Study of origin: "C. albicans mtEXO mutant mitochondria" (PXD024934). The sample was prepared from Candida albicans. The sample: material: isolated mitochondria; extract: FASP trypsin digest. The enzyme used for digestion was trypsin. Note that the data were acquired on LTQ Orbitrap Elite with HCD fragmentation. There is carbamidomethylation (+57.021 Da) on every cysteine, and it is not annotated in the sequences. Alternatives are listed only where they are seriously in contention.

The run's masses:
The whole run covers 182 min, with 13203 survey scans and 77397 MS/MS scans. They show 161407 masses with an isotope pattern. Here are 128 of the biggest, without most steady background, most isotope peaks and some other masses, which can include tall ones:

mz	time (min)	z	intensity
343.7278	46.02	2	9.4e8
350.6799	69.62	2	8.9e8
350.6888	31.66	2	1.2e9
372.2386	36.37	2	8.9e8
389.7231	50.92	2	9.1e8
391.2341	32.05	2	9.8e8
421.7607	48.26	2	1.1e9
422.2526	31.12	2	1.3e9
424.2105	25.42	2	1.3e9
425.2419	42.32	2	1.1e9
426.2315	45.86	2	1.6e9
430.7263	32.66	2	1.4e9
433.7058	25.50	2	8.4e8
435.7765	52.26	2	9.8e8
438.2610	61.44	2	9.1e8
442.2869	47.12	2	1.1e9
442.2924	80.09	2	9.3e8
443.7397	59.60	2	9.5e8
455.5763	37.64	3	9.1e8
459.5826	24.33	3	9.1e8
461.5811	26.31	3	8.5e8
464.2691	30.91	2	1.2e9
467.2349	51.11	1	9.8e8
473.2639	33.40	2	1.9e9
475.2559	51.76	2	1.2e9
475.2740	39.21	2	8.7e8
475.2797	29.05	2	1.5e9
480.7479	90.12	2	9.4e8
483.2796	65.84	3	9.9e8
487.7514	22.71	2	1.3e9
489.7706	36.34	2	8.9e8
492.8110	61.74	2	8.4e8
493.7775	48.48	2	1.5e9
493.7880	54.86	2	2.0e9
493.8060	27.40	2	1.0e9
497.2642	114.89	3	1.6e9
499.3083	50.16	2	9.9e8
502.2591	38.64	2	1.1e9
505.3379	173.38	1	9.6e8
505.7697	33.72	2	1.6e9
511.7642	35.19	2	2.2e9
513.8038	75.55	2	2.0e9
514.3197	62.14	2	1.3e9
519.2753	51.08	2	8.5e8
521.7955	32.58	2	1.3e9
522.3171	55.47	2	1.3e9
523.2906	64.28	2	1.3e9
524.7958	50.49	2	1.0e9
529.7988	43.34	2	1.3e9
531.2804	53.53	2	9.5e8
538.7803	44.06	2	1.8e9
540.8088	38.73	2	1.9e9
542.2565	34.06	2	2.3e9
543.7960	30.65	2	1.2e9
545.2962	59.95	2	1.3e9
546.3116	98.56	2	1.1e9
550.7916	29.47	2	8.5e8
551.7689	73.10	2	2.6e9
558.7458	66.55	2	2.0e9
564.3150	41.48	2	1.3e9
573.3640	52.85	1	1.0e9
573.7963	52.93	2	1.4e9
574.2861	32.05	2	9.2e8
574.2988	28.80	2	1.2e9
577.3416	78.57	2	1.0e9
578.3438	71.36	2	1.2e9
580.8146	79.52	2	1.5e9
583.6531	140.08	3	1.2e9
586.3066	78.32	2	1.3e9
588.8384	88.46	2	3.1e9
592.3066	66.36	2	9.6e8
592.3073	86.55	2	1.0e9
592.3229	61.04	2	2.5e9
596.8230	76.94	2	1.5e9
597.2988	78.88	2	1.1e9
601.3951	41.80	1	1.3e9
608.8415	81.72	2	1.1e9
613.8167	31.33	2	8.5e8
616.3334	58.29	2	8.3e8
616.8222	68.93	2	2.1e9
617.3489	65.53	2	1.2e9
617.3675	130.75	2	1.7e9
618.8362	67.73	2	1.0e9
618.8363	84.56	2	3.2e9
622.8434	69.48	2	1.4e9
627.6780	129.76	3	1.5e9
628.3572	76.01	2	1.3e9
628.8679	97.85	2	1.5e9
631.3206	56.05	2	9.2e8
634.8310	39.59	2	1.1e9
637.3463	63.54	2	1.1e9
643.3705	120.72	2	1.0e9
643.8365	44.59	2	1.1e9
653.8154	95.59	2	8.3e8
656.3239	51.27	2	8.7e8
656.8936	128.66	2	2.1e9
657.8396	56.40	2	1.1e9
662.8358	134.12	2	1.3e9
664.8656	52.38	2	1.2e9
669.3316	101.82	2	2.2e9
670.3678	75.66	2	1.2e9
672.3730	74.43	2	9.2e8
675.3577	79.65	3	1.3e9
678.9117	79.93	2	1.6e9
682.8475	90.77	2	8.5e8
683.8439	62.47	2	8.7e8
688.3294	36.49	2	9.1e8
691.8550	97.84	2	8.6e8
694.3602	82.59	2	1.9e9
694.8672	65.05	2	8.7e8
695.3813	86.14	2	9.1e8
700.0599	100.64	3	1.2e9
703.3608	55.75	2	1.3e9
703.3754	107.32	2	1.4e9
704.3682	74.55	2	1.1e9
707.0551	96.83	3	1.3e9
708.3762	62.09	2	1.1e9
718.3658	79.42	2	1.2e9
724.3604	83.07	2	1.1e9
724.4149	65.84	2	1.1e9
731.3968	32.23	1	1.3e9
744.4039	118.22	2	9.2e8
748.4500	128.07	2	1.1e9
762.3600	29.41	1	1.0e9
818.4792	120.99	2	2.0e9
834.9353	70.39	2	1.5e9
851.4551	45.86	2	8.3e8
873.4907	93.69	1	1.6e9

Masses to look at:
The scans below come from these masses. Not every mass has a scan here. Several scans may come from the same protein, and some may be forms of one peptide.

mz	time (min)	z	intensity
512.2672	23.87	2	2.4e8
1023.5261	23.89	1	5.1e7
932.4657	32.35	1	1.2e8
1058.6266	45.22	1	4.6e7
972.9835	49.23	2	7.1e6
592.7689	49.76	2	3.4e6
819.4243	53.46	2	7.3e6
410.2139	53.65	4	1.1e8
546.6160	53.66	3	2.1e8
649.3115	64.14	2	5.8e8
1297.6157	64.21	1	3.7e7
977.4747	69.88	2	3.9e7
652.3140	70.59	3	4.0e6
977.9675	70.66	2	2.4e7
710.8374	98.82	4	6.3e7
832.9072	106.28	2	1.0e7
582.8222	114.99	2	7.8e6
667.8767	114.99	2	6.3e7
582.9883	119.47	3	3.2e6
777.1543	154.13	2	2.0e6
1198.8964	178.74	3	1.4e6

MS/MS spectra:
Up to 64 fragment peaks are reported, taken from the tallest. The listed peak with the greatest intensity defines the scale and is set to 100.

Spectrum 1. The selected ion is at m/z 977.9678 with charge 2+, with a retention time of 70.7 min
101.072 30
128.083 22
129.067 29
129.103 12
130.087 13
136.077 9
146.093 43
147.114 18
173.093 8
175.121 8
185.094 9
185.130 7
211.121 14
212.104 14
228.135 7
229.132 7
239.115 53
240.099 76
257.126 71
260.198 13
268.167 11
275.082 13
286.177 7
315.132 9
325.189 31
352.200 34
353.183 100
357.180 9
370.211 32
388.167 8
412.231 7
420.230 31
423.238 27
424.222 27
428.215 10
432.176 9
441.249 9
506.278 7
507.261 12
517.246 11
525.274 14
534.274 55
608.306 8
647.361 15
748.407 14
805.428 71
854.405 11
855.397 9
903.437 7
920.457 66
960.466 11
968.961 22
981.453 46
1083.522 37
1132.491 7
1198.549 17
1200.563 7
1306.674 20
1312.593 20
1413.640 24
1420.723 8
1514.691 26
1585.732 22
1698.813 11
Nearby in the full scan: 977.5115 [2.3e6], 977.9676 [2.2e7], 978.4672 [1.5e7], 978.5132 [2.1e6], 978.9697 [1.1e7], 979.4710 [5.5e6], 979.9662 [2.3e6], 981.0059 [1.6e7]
Explained peaks:
147.114	y1
260.198	y2
420.230	y3
534.274	y4
647.361	y5
748.407	y6
805.428	y7
920.457	y8
1083.522	y9
1198.549	y10
1312.593	y11
1413.640	y12
1514.691	y13
1585.732	y14
1698.813	y15
257.126	b2
370.211	b3
441.249	b4
129.103	y1-H2O
130.087	y1-NH3
517.246	y4-NH3
903.437	y8-NH3
239.115	b2-H2O
240.099	b2-NH3
352.200	b3-H2O
353.183	b3-NH3
423.238	b4-H2O
424.222	b4-NH3
525.274	b5-NH3
854.405	b8-H2O
855.397	b8-NH3
1132.491	b10-H2O
101.072	a1
229.132	a2
968.961	parent-H2O(2+)
173.093	internal-AT
185.130	internal-LA
228.135	internal-IN
268.167	internal-LAT-H2O
275.082	internal-NC
286.177	internal-LAT
388.167	internal-INC
432.176	internal-TTND
136.077	imm Y
Matches: {"QQLATTNDYN(+0.98)GTINCLK": "99%"}
Source protein: Mitochondrial thiamine pyrophosphate carrier 1 (CAALFM_CR05480WA, A0A1D8PT04)

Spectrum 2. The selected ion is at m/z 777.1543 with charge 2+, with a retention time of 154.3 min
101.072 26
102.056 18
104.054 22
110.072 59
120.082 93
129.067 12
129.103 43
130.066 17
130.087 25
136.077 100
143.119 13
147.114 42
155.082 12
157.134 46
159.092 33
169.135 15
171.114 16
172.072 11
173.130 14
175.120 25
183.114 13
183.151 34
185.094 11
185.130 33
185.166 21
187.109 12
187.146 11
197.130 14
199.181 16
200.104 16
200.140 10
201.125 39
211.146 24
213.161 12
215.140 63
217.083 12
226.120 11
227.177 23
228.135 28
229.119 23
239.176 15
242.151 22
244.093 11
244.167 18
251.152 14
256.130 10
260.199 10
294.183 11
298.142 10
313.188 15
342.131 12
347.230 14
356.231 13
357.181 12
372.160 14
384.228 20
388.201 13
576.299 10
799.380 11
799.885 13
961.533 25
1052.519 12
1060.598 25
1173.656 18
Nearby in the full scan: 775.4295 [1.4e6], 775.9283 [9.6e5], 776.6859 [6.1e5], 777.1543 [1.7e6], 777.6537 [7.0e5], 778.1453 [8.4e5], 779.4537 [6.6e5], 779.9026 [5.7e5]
Explained peaks: nothing assigned
Matches: unidentified

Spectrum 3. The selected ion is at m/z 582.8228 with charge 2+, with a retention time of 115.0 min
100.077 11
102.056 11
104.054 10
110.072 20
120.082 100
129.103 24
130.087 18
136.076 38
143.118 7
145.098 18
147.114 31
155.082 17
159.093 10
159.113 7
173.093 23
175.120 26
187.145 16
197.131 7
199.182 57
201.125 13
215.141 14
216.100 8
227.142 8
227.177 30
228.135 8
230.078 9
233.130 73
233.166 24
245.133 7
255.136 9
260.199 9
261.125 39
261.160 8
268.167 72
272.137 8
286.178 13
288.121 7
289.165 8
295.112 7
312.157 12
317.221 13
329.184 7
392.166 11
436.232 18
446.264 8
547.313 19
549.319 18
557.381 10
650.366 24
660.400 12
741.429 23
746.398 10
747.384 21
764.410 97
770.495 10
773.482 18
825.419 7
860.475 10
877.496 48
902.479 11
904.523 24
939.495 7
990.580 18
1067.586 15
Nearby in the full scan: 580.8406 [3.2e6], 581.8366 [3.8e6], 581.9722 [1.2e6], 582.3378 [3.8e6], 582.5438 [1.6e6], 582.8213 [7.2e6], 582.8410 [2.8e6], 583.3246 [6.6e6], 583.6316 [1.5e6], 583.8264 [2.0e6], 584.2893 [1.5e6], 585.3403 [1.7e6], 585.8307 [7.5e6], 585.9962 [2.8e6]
Explained peaks:
147.114	y1
260.199	y2
317.221	y3
446.264	y4
547.313	y5
660.400	y6
773.482	y7
904.523	y8
1067.586	y9
261.125	b2
392.166	b3
129.103	y1-H2O
130.087	y1-NH3
233.130	a2
288.121	internal-TEG
102.056	imm E
104.054	imm M
136.076	imm Y
Matches: {"PYMLITEGIK": "99%"}
Source protein: 5-demethoxyubiquinone hydroxylase, mitochondrial (COQ7, A0A1D8PN46)

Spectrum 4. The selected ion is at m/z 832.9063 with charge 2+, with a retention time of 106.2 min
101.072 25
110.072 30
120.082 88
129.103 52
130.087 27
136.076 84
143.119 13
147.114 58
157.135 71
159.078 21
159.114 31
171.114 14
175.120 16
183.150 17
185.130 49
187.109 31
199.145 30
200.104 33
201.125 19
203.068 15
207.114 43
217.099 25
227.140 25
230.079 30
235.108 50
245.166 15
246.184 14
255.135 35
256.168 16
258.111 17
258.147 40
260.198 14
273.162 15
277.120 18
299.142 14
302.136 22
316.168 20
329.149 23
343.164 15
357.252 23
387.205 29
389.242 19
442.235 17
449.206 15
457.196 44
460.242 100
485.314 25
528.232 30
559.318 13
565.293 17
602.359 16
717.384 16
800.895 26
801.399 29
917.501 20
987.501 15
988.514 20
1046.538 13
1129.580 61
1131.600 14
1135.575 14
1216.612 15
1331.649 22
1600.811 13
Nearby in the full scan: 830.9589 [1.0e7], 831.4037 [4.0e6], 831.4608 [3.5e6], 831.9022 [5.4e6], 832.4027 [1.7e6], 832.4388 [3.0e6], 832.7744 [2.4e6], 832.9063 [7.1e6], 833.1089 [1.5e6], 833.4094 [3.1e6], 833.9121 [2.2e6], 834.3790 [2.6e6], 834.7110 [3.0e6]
Explained peaks:
147.114	y1
389.242	y3
602.359	y5
717.384	y6
917.501	y8
1129.580	y10
565.293	y10(2+)
1216.612	y11
1331.649	y12
235.108	b2
449.206	b4
129.103	y1-H2O
130.087	y1-NH3
258.147	y2-H2O
217.099	b2-H2O
316.168	b3-H2O
207.114	a2
302.136	internal-SVD
329.149	internal-DNV
343.164	internal-LDN
442.235	internal-LDNV
528.232	internal-PDSLD
120.082	imm F
Matches: {"FSVDSPDSLDNVLEK": "99%"}
Source protein: GTP-binding protein RHO1 (RHO1, O42825)

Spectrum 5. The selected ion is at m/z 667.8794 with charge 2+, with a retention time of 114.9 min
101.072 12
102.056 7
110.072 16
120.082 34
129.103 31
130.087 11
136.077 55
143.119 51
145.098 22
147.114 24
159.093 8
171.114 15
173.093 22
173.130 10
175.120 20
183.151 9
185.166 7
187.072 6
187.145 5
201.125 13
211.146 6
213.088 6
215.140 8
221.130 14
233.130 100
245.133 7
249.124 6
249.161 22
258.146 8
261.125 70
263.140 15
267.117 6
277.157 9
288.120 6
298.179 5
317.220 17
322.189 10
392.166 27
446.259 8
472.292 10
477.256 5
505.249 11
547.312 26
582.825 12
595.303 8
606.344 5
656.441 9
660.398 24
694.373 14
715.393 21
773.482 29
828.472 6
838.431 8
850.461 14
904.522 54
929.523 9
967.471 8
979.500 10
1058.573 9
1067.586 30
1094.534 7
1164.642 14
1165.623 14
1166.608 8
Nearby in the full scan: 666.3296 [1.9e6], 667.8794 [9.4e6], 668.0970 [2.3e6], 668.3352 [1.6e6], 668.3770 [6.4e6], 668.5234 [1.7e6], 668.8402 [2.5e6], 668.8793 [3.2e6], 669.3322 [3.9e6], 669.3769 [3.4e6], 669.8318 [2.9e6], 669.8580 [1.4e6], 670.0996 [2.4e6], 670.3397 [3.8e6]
Against scan 3, this peptide measures about 170.11 Da heavier. The two peak together, so the shorter may have broken off the longer in the ion source. The peaks in common include that scan's y1, y3, y5, y6, y7, y8 and y9.
Explained peaks:
147.114	y1
317.220	y3
547.312	y5
660.398	y6
773.482	y7
904.522	y8
1067.586	y9
1164.642	y10
582.825	y10(2+)
171.114	b2
129.103	y1-H2O
130.087	y1-NH3
322.189	y6-NH3(2+)
143.119	a2
288.120	internal-TEG
392.166	internal-PYM
505.249	internal-PYML
102.056	imm E
136.077	imm Y
Matches: {"AVPYMLITEGIK": "99%"}
Source protein: 5-demethoxyubiquinone hydroxylase, mitochondrial (COQ7, A0A1D8PN46)

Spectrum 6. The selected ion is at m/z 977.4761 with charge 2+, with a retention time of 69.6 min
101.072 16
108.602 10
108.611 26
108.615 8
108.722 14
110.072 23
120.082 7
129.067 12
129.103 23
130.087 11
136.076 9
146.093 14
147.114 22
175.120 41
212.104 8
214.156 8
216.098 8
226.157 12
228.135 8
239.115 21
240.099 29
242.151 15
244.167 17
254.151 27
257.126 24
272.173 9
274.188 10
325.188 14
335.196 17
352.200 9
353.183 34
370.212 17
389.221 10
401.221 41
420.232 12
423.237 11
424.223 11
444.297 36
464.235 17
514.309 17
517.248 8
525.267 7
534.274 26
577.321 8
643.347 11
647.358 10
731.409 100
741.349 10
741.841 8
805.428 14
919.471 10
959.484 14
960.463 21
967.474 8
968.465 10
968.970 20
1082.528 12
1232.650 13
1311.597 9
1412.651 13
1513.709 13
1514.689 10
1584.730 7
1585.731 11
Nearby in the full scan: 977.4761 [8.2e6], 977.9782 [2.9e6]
Compared with scan 1, the neutral mass is about 0.98 Da lighter. The peaks in common include that scan's b2, b3, y1, y3, y4, y5 and y7. Moved by the same mass: that scan's y8 to 919.471, y9 to 1082.528, y11 to 1311.597, y12 to 1412.651, y13 to 1513.709.
Explained peaks:
147.114	y1
420.232	y3
534.274	y4
647.358	y5
805.428	y7
919.471	y8
1082.528	y9
1311.597	y11
1412.651	y12
1513.709	y13
1584.730	y14
257.126	b2
370.212	b3
643.347	b6
129.103	y1-H2O
130.087	y1-NH3
517.248	y4-NH3
239.115	b2-H2O
240.099	b2-NH3
352.200	b3-H2O
353.183	b3-NH3
423.237	b4-H2O
424.223	b4-NH3
525.267	b5-NH3
101.072	a1
968.465	parent-H2O(2+)
968.970	parent-NH3(2+)
136.076	imm Y
1585.731	y14 iso1
Matches: {"QQLATTNDYNGTINCLK": "99%"}
Source protein: Mitochondrial thiamine pyrophosphate carrier 1 (CAALFM_CR05480WA, A0A1D8PT04)

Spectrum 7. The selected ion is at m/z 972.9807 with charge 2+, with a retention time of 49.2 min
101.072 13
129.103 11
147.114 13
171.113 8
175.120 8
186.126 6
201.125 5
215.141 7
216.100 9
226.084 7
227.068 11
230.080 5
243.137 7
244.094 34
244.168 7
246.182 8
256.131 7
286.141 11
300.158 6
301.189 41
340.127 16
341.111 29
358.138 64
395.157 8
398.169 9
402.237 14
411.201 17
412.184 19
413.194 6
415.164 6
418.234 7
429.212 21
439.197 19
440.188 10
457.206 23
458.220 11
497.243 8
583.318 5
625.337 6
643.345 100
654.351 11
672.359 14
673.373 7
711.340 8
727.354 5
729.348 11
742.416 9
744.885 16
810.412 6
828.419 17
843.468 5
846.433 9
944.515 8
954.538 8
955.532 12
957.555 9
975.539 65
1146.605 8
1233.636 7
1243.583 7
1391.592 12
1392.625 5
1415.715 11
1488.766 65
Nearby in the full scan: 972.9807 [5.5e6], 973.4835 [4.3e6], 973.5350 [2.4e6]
Explained peaks:
147.114	y1
246.182	y2
418.234	y4
643.345	y6
742.416	y7
843.468	y8
944.515	y9
1146.605	y11
1233.636	y12
1488.766	y15
744.885	y15(2+)
244.094	b2
358.138	b3
457.206	b4
129.103	y1-H2O
625.337	y6-H2O
226.084	b2-H2O
227.068	b2-NH3
340.127	b3-H2O
341.111	b3-NH3
439.197	b4-H2O
101.072	a1
216.100	a2
429.212	a4
201.125	internal-TV
230.080	internal-DN
256.131	internal-PGT
398.169	internal-PQGD
Matches: {"QDNVPGTSTTTTVPQGDVK": "99%"}
Source protein: Sng4p (SNG4, A0A1D8PRC1)

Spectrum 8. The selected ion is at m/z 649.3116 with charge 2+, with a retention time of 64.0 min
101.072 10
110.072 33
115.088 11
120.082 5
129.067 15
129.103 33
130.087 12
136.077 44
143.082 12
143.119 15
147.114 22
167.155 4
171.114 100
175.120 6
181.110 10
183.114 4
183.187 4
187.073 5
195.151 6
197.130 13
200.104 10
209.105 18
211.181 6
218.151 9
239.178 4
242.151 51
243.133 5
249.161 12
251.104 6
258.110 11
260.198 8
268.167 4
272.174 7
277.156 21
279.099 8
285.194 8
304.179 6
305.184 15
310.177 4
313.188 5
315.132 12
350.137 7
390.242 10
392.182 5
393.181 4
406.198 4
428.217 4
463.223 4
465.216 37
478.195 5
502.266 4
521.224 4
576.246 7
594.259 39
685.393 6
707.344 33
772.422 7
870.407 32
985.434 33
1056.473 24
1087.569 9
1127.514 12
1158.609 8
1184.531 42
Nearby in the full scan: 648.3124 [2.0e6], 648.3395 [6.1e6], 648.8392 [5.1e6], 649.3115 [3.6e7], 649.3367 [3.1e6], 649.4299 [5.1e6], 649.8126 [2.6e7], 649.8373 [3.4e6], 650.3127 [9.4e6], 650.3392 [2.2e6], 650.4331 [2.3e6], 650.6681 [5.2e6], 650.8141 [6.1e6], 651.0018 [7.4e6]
Explained peaks:
147.114	y1
218.151	y2
305.184	y3
465.216	y4
594.259	y5
707.344	y6
870.407	y7
985.434	y8
1056.473	y9
1127.514	y10
1184.531	y11
171.114	b2
242.151	b3
313.188	b4
428.217	b5
129.103	y1-H2O
130.087	y1-NH3
576.246	y5-H2O
143.119	a2
285.194	a4
101.072	internal-GA-CO
115.088	internal-AA-CO
129.067	internal-GA
143.082	internal-AA
187.073	internal-AD
200.104	internal-GAA
243.133	internal-LE
249.161	internal-YL-CO
251.104	internal-DY-CO
258.110	internal-AAD
277.156	internal-YL
279.099	internal-DY
315.132	internal-GAAD
350.137	internal-ADY
392.182	internal-DYL
406.198	internal-YLE
463.223	internal-ADYL
521.224	internal-DYLE
136.077	imm Y
Matches: {"IGAADYLECSAK": "99%"}
Source protein: GTP-binding protein RHO1 (RHO1, O42825)

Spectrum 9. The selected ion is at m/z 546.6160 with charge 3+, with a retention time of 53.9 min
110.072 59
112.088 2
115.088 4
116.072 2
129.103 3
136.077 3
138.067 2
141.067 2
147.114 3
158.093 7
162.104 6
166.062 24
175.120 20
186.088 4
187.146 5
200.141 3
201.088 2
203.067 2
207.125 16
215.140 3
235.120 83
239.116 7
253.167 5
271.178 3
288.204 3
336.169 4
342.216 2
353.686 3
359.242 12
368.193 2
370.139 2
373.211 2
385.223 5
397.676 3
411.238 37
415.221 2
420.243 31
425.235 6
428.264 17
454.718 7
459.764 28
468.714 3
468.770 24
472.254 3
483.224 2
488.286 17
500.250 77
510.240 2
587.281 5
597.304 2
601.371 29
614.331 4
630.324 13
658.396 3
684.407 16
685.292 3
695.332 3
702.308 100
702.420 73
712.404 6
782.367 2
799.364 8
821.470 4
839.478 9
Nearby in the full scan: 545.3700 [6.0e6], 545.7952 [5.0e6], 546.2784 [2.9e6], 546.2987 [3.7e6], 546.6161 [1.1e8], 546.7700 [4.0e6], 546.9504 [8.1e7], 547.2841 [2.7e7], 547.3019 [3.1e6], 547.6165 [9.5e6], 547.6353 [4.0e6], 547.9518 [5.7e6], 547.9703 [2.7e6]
Explained peaks:
175.120	y1
288.204	y2
359.242	y3
488.286	y4
601.371	y5
702.420	y6
839.478	y7
420.243	y7(2+)
468.770	y8(2+)
203.067	b2
472.254	b4
587.281	b5
702.308	b6
799.364	b7
468.714	b8(2+)
158.093	y1-NH3
271.178	y2-NH3
342.216	y3-NH3
684.407	y6-H2O
821.470	y7-H2O
411.238	y7-H2O(2+)
459.764	y8-H2O(2+)
187.146	internal-TI-CO
201.088	internal-EA
207.125	internal-PH-CO
215.140	internal-TI
235.120	internal-PH
239.116	internal-HT
336.169	internal-PHT
385.223	internal-DLR
415.221	internal-TIEA
500.250	internal-DLRD
110.072	imm H
112.088	imm R-NH3
Matches: {"SDLRDDPHTIEALR": "99%"}
Source protein: GTP-binding protein RHO1 (RHO1, O42825)

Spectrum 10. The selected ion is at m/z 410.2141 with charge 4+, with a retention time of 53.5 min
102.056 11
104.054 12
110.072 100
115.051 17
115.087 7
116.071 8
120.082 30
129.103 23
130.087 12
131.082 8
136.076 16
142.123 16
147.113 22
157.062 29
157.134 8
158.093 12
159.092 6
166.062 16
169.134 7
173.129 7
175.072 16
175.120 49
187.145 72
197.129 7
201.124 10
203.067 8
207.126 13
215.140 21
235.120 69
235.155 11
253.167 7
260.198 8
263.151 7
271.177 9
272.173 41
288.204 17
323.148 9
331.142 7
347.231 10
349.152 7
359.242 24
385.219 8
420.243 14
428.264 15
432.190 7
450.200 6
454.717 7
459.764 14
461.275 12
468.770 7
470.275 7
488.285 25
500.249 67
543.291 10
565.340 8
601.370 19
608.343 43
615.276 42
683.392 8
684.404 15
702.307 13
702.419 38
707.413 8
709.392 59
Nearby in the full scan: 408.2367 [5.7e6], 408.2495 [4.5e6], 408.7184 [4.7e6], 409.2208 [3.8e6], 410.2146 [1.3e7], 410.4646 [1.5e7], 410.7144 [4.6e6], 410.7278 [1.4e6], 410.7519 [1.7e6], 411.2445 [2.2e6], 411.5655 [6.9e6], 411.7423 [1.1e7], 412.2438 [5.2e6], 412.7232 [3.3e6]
The same neutral mass as scan 9, at another charge and at about the same time. The peaks in common include that scan's y1, y2, y3, y4, y5, y6, y7(2+) and y8(2+).
Explained peaks:
175.120	y1
288.204	y2
359.242	y3
488.285	y4
601.370	y5
702.419	y6
420.243	y7(2+)
468.770	y8(2+)
203.067	b2
702.307	b6
158.093	y1-NH3
271.177	y2-NH3
470.275	y4-H2O
684.404	y6-H2O
459.764	y8-H2O(2+)
709.392	y12-H2O(2+)
175.072	a2
385.219	internal-DLR
500.249	internal-DLRD
102.056	imm E
110.072	imm H
Matches: {"SDLRDDPHTIEALR": "99%"}
Source protein: GTP-binding protein RHO1 (RHO1, O42825)

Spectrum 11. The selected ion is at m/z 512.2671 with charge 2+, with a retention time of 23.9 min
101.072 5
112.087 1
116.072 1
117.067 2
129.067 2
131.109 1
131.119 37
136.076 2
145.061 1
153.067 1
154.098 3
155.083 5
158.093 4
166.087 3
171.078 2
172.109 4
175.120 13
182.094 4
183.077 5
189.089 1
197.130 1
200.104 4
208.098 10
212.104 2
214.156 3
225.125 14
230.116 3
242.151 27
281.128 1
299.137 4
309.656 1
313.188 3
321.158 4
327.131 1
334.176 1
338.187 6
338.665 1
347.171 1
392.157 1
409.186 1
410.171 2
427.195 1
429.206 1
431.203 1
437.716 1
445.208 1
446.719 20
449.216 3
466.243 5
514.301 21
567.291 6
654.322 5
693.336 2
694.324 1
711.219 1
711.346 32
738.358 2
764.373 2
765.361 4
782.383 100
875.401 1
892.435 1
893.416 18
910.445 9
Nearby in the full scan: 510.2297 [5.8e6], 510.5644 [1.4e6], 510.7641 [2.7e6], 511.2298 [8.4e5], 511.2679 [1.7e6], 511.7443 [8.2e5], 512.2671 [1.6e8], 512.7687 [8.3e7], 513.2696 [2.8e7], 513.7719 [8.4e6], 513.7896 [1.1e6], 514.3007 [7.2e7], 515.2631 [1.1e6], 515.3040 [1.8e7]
Explained peaks:
175.120	y1
338.187	y2
466.243	y3
567.291	y4
654.322	y5
711.346	y6
782.383	y7
910.445	y8
242.151	b2
313.188	b3
158.093	y1-NH3
321.158	y2-NH3
449.216	y3-NH3
693.336	y6-H2O
694.324	y6-NH3
347.171	y6-H2O(2+)
764.373	y7-H2O
765.361	y7-NH3
892.435	y8-H2O
893.416	y8-NH3
446.719	y8-H2O(2+)
225.125	b2-NH3
214.156	a2
117.067	internal-GS-CO
129.067	internal-AG
145.061	internal-GS
171.078	internal-ST-H2O
172.109	internal-QA-CO
189.089	internal-ST
200.104	internal-QA
212.104	internal-TQ-H2O
230.116	internal-TQ
101.072	imm Q
112.087	imm R-NH3
136.076	imm Y
Matches: {"IQAGSTQYR": "99%"}
Source protein: Mitochondrial thiamine pyrophosphate carrier 1 (CAALFM_CR05480WA, A0A1D8PT04)

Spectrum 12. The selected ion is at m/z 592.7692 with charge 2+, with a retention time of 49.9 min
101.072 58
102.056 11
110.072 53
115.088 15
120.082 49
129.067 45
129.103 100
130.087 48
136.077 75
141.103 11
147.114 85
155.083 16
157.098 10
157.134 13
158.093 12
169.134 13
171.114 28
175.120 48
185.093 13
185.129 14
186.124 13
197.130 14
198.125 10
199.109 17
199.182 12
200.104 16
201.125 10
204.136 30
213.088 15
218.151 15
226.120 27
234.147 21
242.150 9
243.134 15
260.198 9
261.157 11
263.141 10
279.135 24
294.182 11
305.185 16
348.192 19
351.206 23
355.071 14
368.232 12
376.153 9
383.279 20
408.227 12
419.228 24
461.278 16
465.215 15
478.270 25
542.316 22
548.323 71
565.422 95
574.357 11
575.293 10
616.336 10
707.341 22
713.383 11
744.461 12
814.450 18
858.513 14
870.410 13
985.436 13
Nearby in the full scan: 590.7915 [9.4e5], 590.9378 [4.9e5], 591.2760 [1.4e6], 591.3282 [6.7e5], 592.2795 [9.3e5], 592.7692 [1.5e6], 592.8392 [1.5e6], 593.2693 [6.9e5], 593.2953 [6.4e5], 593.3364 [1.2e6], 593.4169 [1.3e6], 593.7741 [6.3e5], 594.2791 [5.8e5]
Relative to scan 8, this peptide measures about 113.08 Da lighter. Shared peaks include scan 8's y1, y2, y3, y4, y6, y7 and y8. Moved by the same mass: that scan's b3 to 129.067 (b2 here), b4 to 200.104 (b3 here).
Explained peaks:
147.114	y1
218.151	y2
305.185	y3
465.215	y4
707.341	y6
870.410	y7
985.436	y8
129.067	b2
200.104	b3
129.103	y1-H2O
130.087	y1-NH3
201.125	y2-NH3
101.072	a2
102.056	imm E
136.077	imm Y
Matches: {"GAADYLECSAK": "99%"}
Source protein: GTP-binding protein RHO1 (RHO1, O42825)

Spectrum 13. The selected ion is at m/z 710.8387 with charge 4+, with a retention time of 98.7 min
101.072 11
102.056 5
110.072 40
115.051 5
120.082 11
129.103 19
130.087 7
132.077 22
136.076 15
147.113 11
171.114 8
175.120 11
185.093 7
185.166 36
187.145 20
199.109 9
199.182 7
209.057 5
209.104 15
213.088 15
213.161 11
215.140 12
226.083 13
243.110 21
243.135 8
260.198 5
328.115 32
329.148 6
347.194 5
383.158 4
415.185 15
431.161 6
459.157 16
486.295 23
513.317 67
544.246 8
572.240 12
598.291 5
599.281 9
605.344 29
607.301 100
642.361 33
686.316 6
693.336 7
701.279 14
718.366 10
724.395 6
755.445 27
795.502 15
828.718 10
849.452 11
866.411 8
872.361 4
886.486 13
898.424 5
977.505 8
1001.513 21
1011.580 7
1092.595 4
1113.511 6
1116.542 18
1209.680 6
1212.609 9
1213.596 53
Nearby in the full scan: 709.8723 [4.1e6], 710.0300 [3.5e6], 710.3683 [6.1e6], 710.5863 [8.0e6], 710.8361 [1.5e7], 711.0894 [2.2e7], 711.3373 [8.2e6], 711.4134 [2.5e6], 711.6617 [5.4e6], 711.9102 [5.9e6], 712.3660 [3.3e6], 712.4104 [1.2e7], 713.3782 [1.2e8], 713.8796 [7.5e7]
Explained peaks:
147.113	y1
347.194	y3
599.281	y5
898.424	y8
828.718	y21(3+)
866.411	y22(3+)
243.110	b2
129.103	y1-H2O
130.087	y1-NH3
226.083	b2-NH3
544.246	b9-H2O(2+)
101.072	imm Q
102.056	imm E
110.072	imm H
120.082	imm F
Matches: {"NQISEFRDDELEHLNTALDHDAEK selected as M+1": "90%"}
Source protein: 5-demethoxyubiquinone hydroxylase, mitochondrial (COQ7, A0A1D8PN46)

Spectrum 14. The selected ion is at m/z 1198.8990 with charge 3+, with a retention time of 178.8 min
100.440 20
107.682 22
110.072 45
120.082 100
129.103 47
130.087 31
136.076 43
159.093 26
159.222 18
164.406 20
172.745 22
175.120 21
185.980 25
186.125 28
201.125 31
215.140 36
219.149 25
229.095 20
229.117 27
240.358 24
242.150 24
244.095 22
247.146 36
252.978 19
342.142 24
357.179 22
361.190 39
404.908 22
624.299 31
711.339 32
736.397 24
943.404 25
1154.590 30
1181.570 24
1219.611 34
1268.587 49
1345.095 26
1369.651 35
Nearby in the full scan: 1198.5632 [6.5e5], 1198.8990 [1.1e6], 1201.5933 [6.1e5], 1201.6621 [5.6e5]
Explained peaks: nothing assigned
Matches: no peptide assigned

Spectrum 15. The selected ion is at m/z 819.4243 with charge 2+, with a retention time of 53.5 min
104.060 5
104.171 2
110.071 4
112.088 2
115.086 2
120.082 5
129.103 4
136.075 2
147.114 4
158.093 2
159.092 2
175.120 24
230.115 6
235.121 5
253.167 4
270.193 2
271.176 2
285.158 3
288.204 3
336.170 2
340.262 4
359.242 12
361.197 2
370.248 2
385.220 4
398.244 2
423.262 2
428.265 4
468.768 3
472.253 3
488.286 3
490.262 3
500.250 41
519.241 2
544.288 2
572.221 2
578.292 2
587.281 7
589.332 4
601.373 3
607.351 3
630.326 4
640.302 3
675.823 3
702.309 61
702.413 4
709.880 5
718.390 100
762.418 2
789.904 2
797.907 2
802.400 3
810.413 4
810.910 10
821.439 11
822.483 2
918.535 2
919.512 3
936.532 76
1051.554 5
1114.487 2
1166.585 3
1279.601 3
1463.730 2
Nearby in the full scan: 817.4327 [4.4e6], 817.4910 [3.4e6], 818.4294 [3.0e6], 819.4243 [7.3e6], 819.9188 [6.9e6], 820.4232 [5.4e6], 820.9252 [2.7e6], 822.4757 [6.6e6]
The same neutral mass as scan 10, in a different charge state and at about the same time. The peaks in common include that scan's b6, y1, y2, y3, y4, y5, y6 and y8(2+).
Explained peaks:
175.120	y1
288.204	y2
359.242	y3
488.286	y4
601.373	y5
702.413	y6
936.532	y8
468.768	y8(2+)
1051.554	y9
1166.585	y10
718.390	y12(2+)
472.253	b4
587.281	b5
702.309	b6
519.241	b9(2+)
1279.601	b11
640.302	b11(2+)
675.823	b12(2+)
1463.730	b13
158.093	y1-NH3
270.193	y2-H2O
271.176	y2-NH3
919.512	y8-NH3
709.880	y12-NH3(2+)
810.413	parent-H2O(2+)
810.910	parent-NH3(2+)
235.121	internal-PH
336.170	internal-PHT
385.220	internal-DLR
500.250	internal-DLRD
578.292	internal-PHTIE
110.071	imm H
112.088	imm R-NH3
Matches: {"SDLRDDPHTIEALR": "99%"}
Source protein: GTP-binding protein RHO1 (RHO1, O42825)

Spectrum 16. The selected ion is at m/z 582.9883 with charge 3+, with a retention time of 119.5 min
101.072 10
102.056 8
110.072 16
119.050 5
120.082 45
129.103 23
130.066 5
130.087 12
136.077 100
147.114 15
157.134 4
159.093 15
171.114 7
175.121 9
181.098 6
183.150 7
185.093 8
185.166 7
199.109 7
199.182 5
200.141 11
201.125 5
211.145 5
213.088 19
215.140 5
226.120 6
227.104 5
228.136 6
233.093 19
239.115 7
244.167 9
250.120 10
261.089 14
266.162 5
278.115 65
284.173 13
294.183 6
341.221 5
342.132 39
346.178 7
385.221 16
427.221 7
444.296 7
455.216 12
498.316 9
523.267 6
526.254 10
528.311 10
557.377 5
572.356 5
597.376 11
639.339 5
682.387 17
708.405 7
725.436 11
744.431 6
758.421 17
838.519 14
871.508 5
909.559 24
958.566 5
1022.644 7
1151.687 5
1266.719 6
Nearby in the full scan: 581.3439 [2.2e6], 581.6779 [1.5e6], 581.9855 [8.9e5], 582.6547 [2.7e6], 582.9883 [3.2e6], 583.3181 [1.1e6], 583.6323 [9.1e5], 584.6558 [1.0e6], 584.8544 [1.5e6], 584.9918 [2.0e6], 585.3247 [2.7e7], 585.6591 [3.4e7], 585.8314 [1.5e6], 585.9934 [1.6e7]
Explained peaks: nothing assigned
Matches: no reliable match

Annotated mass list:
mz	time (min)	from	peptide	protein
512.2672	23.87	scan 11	IQAGSTQYR	Mitochondrial thiamine pyrophosphate carrier 1 (A0A1D8PT04)
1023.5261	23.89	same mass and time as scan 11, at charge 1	IQAGSTQYR	Mitochondrial thiamine pyrophosphate carrier 1 (A0A1D8PT04)
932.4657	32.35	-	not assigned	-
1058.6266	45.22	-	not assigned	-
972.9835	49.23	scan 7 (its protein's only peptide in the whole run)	QDNVPGTSTTTTVPQGDVK	SNG4 (rests on one peptide)
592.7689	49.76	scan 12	GAADYLECSAK	RHO1
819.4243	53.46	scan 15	SDLRDDPHTIEALR	RHO1
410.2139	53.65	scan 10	SDLRDDPHTIEALR	RHO1
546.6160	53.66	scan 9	SDLRDDPHTIEALR	RHO1
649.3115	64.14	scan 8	IGAADYLECSAK	RHO1
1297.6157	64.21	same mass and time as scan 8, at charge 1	IGAADYLECSAK	RHO1
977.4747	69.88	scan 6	QQLATTNDYNGTINCLK	Mitochondrial thiamine pyrophosphate carrier 1 (A0A1D8PT04)
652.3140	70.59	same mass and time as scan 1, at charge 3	QQLATTNDYN(+0.98)GTINCLK	Mitochondrial thiamine pyrophosphate carrier 1 (A0A1D8PT04)
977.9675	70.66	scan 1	QQLATTNDYN(+0.98)GTINCLK	Mitochondrial thiamine pyrophosphate carrier 1 (A0A1D8PT04)
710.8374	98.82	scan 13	NQISEFRDDELEHLNTALDHDAEK selected as M+1	COQ7
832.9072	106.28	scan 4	FSVDSPDSLDNVLEK	RHO1
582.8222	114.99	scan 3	PYMLITEGIK	COQ7
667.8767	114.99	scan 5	AVPYMLITEGIK	COQ7
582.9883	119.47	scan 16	not assigned	-
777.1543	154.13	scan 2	not assigned	-
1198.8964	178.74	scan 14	not assigned	-

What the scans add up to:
- Scans 1, 6 and 11: 2 peptides of Mitochondrial thiamine pyrophosphate carrier 1 (CAALFM_CR05480WA, A0A1D8PT04). These scans cover residues 37-53 and 225-233 of its 286 residues.
- Scans 3, 5 and 13: 3 peptides of 5-demethoxyubiquinone hydroxylase, mitochondrial (COQ7, A0A1D8PN46). These scans cover residues 198-233 of its 246 residues.
- Scans 4, 8, 9, 10, 12 and 15: 4 peptides of GTP-binding protein RHO1 (RHO1, O42825). These scans cover residues 88-102, 123-136 and 155-166 of its 198 residues.